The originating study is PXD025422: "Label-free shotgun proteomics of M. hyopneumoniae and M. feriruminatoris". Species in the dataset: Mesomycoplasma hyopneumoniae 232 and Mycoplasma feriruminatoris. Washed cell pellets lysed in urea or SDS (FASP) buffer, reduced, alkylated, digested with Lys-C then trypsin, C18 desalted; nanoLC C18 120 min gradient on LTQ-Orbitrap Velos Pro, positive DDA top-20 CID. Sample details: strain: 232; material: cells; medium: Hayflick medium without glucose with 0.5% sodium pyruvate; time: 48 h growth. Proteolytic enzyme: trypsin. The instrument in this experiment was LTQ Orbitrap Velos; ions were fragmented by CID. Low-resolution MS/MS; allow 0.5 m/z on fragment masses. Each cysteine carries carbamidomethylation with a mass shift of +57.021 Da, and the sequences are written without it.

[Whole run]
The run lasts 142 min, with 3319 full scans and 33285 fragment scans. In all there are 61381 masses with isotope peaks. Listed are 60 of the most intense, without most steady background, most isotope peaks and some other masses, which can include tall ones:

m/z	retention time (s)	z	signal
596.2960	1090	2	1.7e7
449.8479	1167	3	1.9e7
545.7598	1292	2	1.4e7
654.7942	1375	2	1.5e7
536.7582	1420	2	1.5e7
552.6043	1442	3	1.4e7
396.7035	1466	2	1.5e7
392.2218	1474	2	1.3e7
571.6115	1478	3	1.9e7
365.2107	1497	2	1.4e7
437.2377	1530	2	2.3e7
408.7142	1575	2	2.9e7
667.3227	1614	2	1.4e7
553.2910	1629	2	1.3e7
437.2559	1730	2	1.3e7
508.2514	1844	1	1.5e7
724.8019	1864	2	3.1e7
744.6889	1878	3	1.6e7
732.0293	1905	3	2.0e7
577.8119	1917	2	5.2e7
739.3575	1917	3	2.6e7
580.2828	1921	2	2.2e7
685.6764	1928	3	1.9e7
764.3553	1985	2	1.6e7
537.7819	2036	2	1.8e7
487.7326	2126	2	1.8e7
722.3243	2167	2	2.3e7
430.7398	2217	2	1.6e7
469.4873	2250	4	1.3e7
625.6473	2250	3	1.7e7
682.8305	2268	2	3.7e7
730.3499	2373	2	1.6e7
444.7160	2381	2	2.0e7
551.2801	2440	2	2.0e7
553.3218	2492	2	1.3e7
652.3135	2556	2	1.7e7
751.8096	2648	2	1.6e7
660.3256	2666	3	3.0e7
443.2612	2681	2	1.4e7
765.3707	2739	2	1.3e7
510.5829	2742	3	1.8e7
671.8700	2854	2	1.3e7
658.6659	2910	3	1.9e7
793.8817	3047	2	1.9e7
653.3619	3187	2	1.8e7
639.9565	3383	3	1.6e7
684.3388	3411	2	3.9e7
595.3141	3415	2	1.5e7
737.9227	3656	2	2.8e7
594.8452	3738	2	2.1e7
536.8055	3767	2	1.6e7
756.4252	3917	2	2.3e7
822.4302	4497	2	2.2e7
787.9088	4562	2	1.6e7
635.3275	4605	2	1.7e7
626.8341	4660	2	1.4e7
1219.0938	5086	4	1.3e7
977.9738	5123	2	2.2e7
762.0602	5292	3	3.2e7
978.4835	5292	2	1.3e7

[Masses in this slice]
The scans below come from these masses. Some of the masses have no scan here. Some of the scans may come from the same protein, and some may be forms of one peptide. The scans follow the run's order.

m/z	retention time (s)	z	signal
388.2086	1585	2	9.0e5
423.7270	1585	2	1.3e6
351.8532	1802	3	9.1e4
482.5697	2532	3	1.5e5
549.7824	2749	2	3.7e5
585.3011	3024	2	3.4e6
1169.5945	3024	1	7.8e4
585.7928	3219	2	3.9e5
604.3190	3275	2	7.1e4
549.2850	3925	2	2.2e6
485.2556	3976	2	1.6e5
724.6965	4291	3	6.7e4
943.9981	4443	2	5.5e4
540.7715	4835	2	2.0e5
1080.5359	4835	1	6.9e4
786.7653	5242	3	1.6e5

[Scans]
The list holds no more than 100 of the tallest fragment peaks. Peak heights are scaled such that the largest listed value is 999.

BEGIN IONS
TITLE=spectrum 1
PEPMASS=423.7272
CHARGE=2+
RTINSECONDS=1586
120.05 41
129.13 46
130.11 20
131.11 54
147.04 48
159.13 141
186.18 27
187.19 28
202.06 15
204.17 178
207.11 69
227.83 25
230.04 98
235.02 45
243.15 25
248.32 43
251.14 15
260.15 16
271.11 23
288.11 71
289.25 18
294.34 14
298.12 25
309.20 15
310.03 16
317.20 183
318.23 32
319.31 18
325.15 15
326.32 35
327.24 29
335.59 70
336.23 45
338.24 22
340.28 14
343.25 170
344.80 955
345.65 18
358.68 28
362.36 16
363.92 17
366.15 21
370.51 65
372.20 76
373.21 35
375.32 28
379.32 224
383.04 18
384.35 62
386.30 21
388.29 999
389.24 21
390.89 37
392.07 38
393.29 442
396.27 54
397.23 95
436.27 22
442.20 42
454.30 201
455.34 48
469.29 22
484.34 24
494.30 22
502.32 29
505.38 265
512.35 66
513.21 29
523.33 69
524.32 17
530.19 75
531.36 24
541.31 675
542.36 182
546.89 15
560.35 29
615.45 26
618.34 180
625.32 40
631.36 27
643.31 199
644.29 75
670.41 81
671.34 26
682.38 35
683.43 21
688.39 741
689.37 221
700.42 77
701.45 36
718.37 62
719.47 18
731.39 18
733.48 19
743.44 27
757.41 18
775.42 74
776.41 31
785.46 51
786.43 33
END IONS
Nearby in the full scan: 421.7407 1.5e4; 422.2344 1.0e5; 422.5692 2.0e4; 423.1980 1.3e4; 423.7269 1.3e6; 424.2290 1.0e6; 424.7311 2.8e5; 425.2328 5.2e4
Matched peaks:
147.04	y1 +K
204.17	y2 +G
317.20	y3 +I
454.30	y4 +H
541.31	y5 +S
688.39	y6 +F
344.80	y6++
775.42	y7 +S
388.29	y7++
159.13	b2 +AS
393.29	b4 +FS
530.19	b5 +H
643.31	b6 +I
700.42	b7 +G
129.13	y1-H2O
186.18	y2-H2O
523.33	y5-H2O
670.41	y6-H2O
379.32	y7-H2O++
288.11	b3-H2O
625.32	b6-H2O
682.38	b7-H2O
131.11	a2
120.05	imm(F)
455.34	y4 isotope
531.36	b5 isotope
542.36	y5 isotope
644.29	b6 isotope
689.37	y6 isotope
701.45	b7 isotope
776.41	y7 isotope
Peptide candidates:
1. ASFSHIGK (confidence 99%)

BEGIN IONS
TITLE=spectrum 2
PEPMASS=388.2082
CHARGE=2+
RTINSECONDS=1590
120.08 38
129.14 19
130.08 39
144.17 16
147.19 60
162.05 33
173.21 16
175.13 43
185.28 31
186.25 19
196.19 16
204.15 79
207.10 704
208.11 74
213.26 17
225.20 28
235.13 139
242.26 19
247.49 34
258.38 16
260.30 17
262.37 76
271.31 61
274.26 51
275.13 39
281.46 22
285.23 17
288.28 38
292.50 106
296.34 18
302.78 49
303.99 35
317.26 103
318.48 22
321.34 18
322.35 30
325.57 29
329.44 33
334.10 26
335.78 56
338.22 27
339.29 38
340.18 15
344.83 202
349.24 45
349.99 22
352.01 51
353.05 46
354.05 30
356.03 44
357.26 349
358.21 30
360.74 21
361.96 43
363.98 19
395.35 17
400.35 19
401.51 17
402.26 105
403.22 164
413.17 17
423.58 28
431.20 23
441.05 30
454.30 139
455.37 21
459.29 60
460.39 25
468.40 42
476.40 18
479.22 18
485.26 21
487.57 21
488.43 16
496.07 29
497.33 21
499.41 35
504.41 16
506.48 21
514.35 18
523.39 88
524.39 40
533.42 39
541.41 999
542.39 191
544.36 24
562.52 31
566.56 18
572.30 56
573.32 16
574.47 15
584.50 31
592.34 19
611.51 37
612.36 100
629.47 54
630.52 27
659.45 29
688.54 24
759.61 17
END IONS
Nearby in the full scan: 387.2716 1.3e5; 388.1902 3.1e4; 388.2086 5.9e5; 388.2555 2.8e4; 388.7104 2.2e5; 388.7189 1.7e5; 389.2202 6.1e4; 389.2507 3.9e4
Compared with scan 1, this peptide measures about 71.04 Da lighter. The two peak together, so the shorter may have broken off the longer in the ion source. Shared peaks include scan 1's y1, y2, y3, y4, y5 and y6++. Shifted by that mass: that scan's b5 to 459.29 (b4 here), b6 to 572.30 (b5 here).
Matched peaks:
147.19	y1 +K
204.15	y2 +G
317.26	y3 +I
454.30	y4 +H
541.41	y5 +S
344.83	y6++ +F
235.13	b2 +SF
459.29	b4 +SH
572.30	b5 +I
130.08	y1-NH3
523.39	y5-H2O
612.36	b6-NH3
207.10	a2
120.08	imm(F)
455.37	y4 isotope
460.39	b4 isotope
542.39	y5 isotope
573.32	b5 isotope
Peptide candidates:
1. SFSHIGK (confidence 99%)

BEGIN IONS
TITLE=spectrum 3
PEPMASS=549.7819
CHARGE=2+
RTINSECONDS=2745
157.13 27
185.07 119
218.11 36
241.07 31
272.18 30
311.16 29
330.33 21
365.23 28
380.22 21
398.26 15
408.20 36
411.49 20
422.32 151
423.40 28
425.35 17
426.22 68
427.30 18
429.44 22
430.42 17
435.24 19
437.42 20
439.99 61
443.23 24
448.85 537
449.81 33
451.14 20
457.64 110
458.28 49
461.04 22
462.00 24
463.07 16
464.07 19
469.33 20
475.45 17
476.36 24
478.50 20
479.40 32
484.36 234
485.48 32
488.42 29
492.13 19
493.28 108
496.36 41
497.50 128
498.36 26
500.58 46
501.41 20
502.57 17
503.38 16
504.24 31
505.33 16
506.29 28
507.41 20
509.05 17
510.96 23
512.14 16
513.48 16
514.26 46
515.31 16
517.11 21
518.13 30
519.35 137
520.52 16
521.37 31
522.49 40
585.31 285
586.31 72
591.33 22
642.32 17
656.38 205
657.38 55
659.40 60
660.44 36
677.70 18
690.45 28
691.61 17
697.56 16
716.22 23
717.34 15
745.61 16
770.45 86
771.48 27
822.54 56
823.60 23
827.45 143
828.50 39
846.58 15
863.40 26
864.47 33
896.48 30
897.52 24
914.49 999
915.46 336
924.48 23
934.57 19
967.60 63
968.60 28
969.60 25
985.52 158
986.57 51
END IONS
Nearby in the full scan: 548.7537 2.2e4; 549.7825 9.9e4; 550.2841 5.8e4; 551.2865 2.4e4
Matched peaks:
218.11	y2 +AK
365.23	y3 +F
422.32	y4 +G
585.31	y5 +Y
656.38	y6 +A
770.45	y7 +N
827.45	y8 +G
914.49	y9 +S
457.64	y9++
985.52	y10 +A
493.28	y10++
185.07	b2 +IA
272.18	b3 +S
443.23	b5 +GN
514.26	b6 +A
896.48	y9-H2O
448.85	y9-H2O++
484.36	y10-H2O++
311.16	b4-H2O
426.22	b5-NH3
496.36	b6-H2O
659.40	b7-H2O
863.40	b9-H2O
864.47	b9-NH3
157.13	a2
924.48	a10
423.40	y4 isotope
427.30	b5-NH3 isotope
515.31	b6 isotope
586.31	y5 isotope
657.38	y6 isotope
771.48	y7 isotope
828.50	y8 isotope
915.46	y9 isotope
986.57	y10 isotope
Peptide candidates:
1. IASGNAYGFAK (confidence 99%)

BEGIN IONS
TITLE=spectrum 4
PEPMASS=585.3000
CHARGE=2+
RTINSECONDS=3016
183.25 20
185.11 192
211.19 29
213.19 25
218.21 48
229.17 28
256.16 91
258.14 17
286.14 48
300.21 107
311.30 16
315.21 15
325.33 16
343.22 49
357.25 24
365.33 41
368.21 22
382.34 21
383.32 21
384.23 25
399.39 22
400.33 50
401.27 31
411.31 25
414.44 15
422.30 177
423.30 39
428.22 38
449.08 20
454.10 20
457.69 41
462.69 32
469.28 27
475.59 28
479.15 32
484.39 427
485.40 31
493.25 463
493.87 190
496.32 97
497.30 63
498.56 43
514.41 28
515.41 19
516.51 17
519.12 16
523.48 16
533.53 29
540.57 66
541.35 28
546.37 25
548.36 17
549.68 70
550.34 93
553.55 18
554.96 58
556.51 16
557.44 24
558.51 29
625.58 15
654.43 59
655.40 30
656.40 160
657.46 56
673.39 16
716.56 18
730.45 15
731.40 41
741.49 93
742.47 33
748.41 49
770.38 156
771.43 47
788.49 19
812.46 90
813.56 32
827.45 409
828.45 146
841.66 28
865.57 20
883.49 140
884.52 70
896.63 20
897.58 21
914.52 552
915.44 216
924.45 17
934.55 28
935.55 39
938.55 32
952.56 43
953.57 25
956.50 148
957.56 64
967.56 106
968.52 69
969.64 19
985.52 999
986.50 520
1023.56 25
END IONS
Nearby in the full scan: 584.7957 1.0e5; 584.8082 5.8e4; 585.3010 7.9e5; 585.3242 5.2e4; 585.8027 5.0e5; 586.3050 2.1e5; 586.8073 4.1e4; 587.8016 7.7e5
Against scan 3, the neutral mass is about 71.04 Da heavier. Recurring here: scan 3's y3, y4, y6, y7, y8, y9, y10 and y10++. Moved by the same mass: scan 3's b2 to 256.16 (b3 here), b3 to 343.22 (b4 here), b5 to 514.41 (b6 here).
Matched peaks:
218.21	y2 +AK
365.33	y3 +F
422.30	y4 +G
656.40	y6 +AY
770.38	y7 +N
827.45	y8 +G
914.52	y9 +S
985.52	y10 +A
493.25	y10++
185.11	b2 +AI
256.16	b3 +A
343.22	b4 +S
400.33	b5 +G
514.41	b6 +N
748.41	b8 +AY
952.56	b10 +GF
1023.56	b11 +A
967.56	y10-H2O
484.39	y10-H2O++
382.34	b5-H2O
496.32	b6-H2O
731.40	b8-NH3
934.55	b10-H2O
935.55	b10-NH3
423.30	y4 isotope
657.46	y6 isotope
771.43	y7 isotope
828.45	y8 isotope
915.44	y9 isotope
953.57	b10 isotope
986.50	y10 isotope
Peptide candidates:
1. AIASGNAYGFAK (confidence 99%)

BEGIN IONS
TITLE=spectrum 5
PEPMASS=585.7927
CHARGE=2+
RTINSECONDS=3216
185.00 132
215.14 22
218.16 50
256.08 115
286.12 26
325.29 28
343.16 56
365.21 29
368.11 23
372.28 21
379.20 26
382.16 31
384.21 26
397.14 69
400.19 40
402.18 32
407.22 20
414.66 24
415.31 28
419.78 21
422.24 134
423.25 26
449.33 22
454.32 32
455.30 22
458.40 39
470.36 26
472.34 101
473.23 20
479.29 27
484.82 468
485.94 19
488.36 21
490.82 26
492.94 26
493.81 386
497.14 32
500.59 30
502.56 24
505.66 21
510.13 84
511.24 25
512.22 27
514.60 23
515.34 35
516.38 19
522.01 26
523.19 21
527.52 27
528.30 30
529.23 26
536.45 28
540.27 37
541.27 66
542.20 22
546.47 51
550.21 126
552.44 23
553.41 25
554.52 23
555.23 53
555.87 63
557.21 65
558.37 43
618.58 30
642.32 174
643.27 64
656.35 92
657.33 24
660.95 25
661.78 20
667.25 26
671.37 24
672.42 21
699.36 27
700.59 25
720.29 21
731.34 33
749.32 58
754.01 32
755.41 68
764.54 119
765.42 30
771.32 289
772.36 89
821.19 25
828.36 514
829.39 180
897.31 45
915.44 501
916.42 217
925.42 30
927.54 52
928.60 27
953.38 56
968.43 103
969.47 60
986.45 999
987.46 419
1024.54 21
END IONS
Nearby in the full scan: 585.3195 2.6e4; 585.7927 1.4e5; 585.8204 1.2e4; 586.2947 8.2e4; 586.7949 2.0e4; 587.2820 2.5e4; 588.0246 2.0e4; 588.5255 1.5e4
Relative to scan 4, this peptide measures about 0.99 Da heavier. Recurring here: that scan's b2, b3, b4, b5, y2, y3, y4 and y6.
Matched peaks:
218.16	y2 +AK
365.21	y3 +F
422.24	y4 +G
656.35	y6 +AY
771.32	y7 +N[+0.9840]
828.36	y8 +G
915.44	y9 +S
986.45	y10 +A
493.81	y10++
550.21	y11++ +I
185.00	b2 +AI
256.08	b3 +A
343.16	b4 +S
400.19	b5 +G
749.32	b8 +N[+0.9840]AY
953.38	b10 +GF
1024.54	b11 +A
968.43	y10-H2O
484.82	y10-H2O++
382.16	b5-H2O
731.34	b8-H2O
372.28	a5
423.25	y4 isotope
657.33	y6 isotope
772.36	y7 isotope
829.39	y8 isotope
916.42	y9 isotope
987.46	y10 isotope
Peptide candidates:
1. AIASGN[+0.9840]AYGFAK (confidence 98%)

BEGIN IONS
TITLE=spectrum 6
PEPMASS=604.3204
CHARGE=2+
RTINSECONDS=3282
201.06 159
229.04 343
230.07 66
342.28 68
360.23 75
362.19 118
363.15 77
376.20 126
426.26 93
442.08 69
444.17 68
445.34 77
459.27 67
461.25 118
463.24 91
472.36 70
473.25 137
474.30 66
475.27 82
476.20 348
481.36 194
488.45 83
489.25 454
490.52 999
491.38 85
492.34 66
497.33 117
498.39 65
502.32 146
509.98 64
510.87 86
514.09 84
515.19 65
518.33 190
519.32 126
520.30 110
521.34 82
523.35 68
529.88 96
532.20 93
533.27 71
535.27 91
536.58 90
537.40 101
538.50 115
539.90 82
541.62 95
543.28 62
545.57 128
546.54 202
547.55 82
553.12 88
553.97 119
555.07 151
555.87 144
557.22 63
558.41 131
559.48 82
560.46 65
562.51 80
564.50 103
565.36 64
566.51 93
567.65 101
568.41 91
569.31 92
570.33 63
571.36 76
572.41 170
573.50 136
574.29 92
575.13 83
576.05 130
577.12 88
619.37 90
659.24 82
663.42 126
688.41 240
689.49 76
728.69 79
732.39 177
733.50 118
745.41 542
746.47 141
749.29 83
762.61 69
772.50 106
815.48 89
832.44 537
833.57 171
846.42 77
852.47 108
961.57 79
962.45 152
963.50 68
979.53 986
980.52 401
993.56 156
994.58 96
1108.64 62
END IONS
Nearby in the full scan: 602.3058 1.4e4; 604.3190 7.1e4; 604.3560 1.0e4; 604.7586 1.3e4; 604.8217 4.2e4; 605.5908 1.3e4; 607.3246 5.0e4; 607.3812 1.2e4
Matched peaks:
362.19	y3 +SQK
476.20	y4 +N
688.41	y6 +VI
745.41	y7 +G
832.44	y8 +S
979.53	y9 +F
490.52	y9++
1108.64	y10 +E
229.04	b2 +VE
376.20	b3 +F
463.24	b4 +S
619.37	b6 +GV
732.39	b7 +I
846.42	b8 +N
459.27	y4-NH3
571.36	y5-H2O
961.57	y9-H2O
962.45	y9-NH3
445.34	b4-H2O
502.32	b5-H2O
201.06	a2
689.49	y6 isotope
746.47	y7 isotope
833.57	y8 isotope
963.50	y9-NH3 isotope
980.52	y9 isotope
Peptide candidates:
1. VEFSGVINSQK (confidence 99%)

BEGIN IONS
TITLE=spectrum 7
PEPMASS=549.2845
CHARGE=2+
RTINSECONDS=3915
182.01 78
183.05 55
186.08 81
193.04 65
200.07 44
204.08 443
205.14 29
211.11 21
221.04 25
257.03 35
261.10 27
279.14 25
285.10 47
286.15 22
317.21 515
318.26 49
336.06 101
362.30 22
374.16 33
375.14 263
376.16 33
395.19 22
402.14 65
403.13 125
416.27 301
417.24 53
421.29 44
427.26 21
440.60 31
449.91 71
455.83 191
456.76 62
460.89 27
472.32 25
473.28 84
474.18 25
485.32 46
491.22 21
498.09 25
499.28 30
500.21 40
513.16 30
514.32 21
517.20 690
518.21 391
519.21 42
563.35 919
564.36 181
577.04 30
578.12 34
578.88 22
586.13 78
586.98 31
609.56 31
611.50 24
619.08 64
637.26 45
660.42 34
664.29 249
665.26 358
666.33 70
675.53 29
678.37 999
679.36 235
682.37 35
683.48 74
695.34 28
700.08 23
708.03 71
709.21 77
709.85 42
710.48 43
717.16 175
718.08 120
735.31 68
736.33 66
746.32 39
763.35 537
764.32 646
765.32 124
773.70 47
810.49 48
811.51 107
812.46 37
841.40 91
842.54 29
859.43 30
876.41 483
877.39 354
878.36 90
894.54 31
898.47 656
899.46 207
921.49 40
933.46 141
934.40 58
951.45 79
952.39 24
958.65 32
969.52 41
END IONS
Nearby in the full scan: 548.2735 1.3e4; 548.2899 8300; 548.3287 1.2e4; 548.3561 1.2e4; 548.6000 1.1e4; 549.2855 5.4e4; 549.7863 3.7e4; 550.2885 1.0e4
Matched peaks:
204.08	y2 +GK
317.21	y3 +I
416.27	y4 +V
563.35	y5 +F
678.37	y6 +D
841.40	y7 +Y
898.47	y8 +G
969.52	y9 +A
200.07	b2 +QA
257.03	b3 +G
682.37	b6 +YDF
186.08	y2-H2O
660.42	y6-H2O
182.01	b2-H2O
402.14	b4-H2O
403.13	b4-NH3
517.20	b5-H2O
664.29	b6-H2O
665.26	b6-NH3
763.35	b7-H2O
764.32	b7-NH3
876.41	b8-H2O
933.46	b9-H2O
417.24	y4 isotope
564.36	y5 isotope
666.33	b6-NH3 isotope
679.36	y6 isotope
765.32	b7-NH3 isotope
842.54	y7 isotope
899.46	y8 isotope
Peptide candidates:
1. QAGYDFVIGK (confidence 99%)

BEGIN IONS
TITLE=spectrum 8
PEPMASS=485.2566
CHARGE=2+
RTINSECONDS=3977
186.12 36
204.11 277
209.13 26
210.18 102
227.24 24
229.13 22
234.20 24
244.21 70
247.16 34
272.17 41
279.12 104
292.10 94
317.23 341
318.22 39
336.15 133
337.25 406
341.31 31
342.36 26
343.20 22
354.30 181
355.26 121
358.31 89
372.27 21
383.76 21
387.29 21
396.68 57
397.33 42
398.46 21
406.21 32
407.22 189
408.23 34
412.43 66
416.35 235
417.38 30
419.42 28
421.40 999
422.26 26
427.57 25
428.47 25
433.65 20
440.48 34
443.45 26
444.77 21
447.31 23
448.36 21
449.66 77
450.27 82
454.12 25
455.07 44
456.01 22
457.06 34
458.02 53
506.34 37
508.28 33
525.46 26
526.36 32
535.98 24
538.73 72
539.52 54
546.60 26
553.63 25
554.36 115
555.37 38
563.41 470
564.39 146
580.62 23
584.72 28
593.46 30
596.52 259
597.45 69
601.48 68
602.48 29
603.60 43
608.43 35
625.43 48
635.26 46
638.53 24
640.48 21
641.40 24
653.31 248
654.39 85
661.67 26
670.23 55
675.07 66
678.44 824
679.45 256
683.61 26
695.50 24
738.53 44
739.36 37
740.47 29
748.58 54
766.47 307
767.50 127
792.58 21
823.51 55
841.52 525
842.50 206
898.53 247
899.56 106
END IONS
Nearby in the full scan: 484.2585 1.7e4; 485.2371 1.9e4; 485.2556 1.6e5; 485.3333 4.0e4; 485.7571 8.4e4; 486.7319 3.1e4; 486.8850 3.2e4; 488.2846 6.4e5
Relative to scan 7, this peptide measures about 128.06 Da lighter. The peaks in common include that scan's y2, y3, y4, y5, y6, y7 and y8. Moved by the same mass: scan 7's b6 to 554.36 (b5 here).
Matched peaks:
204.11	y2 +GK
317.23	y3 +I
416.35	y4 +V
563.41	y5 +F
678.44	y6 +D
841.52	y7 +Y
421.40	y7++
898.53	y8 +G
292.10	b3 +AGY
407.22	b4 +D
554.36	b5 +F
653.31	b6 +V
766.47	b7 +I
408.23	b4 isotope
417.38	y4 isotope
555.37	b5 isotope
564.39	y5 isotope
654.39	b6 isotope
679.45	y6 isotope
767.50	b7 isotope
842.50	y7 isotope
899.56	y8 isotope
Peptide candidates:
1. AGYDFVIGK (confidence 99%)

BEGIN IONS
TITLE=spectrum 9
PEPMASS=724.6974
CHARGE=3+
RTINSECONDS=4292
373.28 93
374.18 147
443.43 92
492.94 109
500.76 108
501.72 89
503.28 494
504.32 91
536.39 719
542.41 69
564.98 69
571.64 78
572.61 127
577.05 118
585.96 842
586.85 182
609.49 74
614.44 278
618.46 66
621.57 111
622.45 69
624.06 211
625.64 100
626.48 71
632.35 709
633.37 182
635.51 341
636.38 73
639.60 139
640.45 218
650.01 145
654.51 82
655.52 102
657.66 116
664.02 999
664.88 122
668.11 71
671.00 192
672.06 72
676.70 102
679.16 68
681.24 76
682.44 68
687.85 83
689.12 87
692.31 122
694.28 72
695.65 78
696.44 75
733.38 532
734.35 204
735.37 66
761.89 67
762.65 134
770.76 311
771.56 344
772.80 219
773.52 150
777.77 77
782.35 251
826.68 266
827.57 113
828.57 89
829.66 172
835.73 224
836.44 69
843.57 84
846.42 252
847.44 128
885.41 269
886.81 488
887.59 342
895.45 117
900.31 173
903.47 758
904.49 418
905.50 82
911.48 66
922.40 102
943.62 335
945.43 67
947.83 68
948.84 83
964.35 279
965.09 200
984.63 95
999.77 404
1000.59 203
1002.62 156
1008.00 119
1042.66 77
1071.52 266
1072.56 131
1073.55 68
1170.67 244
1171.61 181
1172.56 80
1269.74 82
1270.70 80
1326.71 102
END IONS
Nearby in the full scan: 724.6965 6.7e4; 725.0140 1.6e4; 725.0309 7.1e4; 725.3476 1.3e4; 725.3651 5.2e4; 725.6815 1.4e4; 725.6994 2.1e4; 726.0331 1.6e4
Matched peaks:
374.18	y3 +QAR
503.28	y4 +E
632.35	y5 +E
733.38	y6 +T
846.42	y7 +L
903.47	y8 +G
1002.62	y9 +V
500.76	b8++
1071.52	b9 +A
536.39	b9++
1170.67	b10 +V
585.96	b10++
1269.74	b11 +V
635.51	b11++
1326.71	b12 +G
664.02	b12++
770.76	b14++ +LT
835.73	b15++ +E
900.31	b16++ +E
999.77	b18++ +QA
542.41	y10-H2O++
761.89	b14-H2O++
504.32	y4 isotope
633.37	y5 isotope
734.35	y6 isotope
847.44	y7 isotope
904.49	y8 isotope
1072.56	b9 isotope
1171.61	b10 isotope
1270.70	b11 isotope
Peptide candidates:
1. CVYTHPEIAVVGLTEEQAR (confidence 99%)

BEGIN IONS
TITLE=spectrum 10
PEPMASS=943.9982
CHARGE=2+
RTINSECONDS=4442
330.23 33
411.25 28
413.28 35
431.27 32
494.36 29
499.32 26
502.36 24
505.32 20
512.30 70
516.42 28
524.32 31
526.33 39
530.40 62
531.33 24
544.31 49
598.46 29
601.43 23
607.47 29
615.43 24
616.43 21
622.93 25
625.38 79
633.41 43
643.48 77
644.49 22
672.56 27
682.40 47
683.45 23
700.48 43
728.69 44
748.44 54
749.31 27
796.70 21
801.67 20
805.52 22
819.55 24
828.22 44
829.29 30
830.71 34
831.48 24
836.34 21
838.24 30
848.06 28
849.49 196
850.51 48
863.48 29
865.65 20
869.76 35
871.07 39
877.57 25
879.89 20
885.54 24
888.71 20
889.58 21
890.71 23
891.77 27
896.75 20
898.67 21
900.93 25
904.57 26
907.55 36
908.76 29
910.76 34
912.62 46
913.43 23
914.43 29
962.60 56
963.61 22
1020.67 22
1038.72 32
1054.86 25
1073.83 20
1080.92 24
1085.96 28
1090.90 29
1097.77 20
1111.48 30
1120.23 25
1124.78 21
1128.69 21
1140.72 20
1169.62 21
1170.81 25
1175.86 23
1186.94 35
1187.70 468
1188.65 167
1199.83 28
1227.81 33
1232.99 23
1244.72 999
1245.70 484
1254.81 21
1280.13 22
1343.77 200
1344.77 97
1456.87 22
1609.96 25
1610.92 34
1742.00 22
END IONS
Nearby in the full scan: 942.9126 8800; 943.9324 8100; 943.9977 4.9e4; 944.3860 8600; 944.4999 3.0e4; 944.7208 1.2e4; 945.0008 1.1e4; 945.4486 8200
Matched peaks:
505.32	y4
633.41	y5 +Q
748.44	y6 +D
849.49	y7 +T
962.60	y8 +I
1187.70	y10 +PQ
1244.72	y11 +G
622.93	y11++
1343.77	y12 +V
1456.87	y13 +L
431.27	b4
544.31	b5 +L
643.48	b6 +V
700.48	b7 +G
1038.72	b10 +PQI
1254.81	b12 +TD
1609.96	b15 +QNI
1169.62	y10-H2O
413.28	b4-H2O
526.33	b5-H2O
625.38	b6-H2O
682.40	b7-H2O
907.55	b9-H2O
1020.67	b10-H2O
516.42	a5
644.49	b6 isotope
749.31	y6 isotope
850.51	y7 isotope
963.61	y8 isotope
1188.65	y10 isotope
1245.70	y11 isotope
1344.77	y12 isotope
Peptide candidates:
1. ITSELVGPQITDQNIMK (confidence 99%)

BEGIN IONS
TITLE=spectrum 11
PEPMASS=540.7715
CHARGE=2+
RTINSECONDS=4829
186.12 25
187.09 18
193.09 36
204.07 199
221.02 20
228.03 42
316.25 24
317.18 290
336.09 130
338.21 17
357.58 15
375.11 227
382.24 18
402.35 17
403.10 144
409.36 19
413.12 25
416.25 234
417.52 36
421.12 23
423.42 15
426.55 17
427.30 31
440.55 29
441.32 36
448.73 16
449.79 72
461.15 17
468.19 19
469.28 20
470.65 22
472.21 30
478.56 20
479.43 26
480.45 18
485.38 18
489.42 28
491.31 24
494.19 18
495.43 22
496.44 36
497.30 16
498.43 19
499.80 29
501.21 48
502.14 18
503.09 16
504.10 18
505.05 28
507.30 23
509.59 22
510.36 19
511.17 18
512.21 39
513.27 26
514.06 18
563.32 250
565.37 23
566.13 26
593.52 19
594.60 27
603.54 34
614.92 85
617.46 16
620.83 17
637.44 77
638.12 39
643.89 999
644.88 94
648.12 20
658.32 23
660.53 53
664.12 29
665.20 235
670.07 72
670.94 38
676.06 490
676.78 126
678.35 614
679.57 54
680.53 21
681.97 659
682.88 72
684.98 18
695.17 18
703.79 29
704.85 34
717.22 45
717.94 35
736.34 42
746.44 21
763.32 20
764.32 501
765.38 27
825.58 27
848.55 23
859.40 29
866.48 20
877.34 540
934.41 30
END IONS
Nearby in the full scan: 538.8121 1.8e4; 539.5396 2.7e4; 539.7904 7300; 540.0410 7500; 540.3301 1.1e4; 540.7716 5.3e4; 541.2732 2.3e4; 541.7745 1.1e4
Against scan 7, this peptide measures about 17.03 Da lighter. The peaks in common include that scan's y2, y3, y4, y5 and y6. Moved by the same mass: scan 7's b6 to 665.20.
Matched peaks:
204.07	y2 +GK
317.18	y3 +I
416.25	y4 +V
563.32	y5 +F
678.35	y6 +D
403.10	b4
665.20	b6 +DF
764.32	b7 +V
877.34	b8 +I
934.41	b9 +G
186.12	y2-H2O
501.21	b5-NH3
859.40	b8-H2O
375.11	a4
736.34	a7
502.14	b5-NH3 isotope
765.38	b7 isotope
Peptide candidates:
1. [-17.0265]-QAGYDFVIGK (confidence 99%)

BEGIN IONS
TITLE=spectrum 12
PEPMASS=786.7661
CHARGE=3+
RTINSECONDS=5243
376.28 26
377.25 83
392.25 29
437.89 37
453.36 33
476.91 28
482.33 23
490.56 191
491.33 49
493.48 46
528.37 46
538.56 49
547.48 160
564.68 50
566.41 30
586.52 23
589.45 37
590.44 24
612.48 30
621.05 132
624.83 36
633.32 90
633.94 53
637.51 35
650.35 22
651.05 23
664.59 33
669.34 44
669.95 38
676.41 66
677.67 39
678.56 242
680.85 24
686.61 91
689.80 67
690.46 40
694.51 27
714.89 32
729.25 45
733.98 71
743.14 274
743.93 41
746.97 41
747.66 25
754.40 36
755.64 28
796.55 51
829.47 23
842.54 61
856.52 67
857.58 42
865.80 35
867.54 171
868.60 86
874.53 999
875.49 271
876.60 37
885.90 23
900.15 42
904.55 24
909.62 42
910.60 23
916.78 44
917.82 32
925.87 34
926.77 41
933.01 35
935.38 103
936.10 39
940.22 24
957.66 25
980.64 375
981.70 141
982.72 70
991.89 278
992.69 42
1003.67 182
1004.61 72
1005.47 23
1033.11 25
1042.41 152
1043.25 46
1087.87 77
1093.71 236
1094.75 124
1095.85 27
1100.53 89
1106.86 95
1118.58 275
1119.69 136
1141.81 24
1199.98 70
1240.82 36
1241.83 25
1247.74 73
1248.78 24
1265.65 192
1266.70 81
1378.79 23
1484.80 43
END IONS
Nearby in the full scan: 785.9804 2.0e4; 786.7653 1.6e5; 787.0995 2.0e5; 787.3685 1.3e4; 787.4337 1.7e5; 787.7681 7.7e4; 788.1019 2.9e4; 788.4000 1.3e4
Matched peaks:
377.25	y3 +TEK
589.45	y5 +VL
676.41	y6 +S
874.53	y8 +PT
1003.67	y9 +E
1118.58	y10 +D
1265.65	y11 +F
633.32	y11++
1378.79	y12 +I
528.37	b5
754.40	b7 +PE
980.64	b9 +II
1093.71	b10 +I
547.48	b10++
1240.82	b11 +F
621.05	b11++
678.56	b12++ +D
1484.80	b13 +E
743.14	b13++
935.38	b17++
991.89	b18++ +L
1042.41	b19++ +T
1106.86	b20++ +E
856.52	y8-H2O
867.54	b8 or y15++
875.49	y8 isotope
981.70	b9 isotope
1004.61	y9 isotope
1094.75	b10 isotope
1119.69	y10 isotope
1241.83	b11 isotope
1266.70	y11 isotope
Peptide candidates:
1. ALSQKPEIIIFDEPTSVLTEK (confidence 99%)

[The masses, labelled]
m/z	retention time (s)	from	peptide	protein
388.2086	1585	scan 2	SFSHIGK	pdhD
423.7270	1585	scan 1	ASFSHIGK	pdhD
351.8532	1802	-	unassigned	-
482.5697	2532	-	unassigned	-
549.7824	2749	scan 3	IASGNAYGFAK	pdhD
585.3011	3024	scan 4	AIASGNAYGFAK	pdhD
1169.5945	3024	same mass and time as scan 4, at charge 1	AIASGNAYGFAK	pdhD
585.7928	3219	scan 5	AIASGN[+0.9840]AYGFAK	pdhD
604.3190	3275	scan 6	VEFSGVINSQK	rbsA
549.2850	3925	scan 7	QAGYDFVIGK	pdhD
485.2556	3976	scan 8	AGYDFVIGK	pdhD
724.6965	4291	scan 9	CVYTHPEIAVVGLTEEQAR	pdhD
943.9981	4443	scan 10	ITSELVGPQITDQNIMK	rbsA
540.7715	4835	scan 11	[-17.0265]-QAGYDFVIGK	pdhD
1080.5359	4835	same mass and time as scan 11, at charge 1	[-17.0265]-QAGYDFVIGK	pdhD
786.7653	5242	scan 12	ALSQKPEIIIFDEPTSVLTEK	rbsA

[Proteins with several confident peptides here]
- Scans 1, 2, 3, 4, 5, 7, 8, 9 and 11: 7 peptides of Dihydrolipoyl dehydrogenase (pdhD, Q600F1, Mesomycoplasma hyopneumoniae). These scans cover residues 498-546 of its 615 residues.
- Scans 6, 10 and 12: 3 peptides of Ribose import ATP-binding protein RbsA (rbsA, A0A223M9Z6, Mesomycoplasma hyopneumoniae). These scans cover residues 79-89, 166-186 and 488-504 of its 509 residues.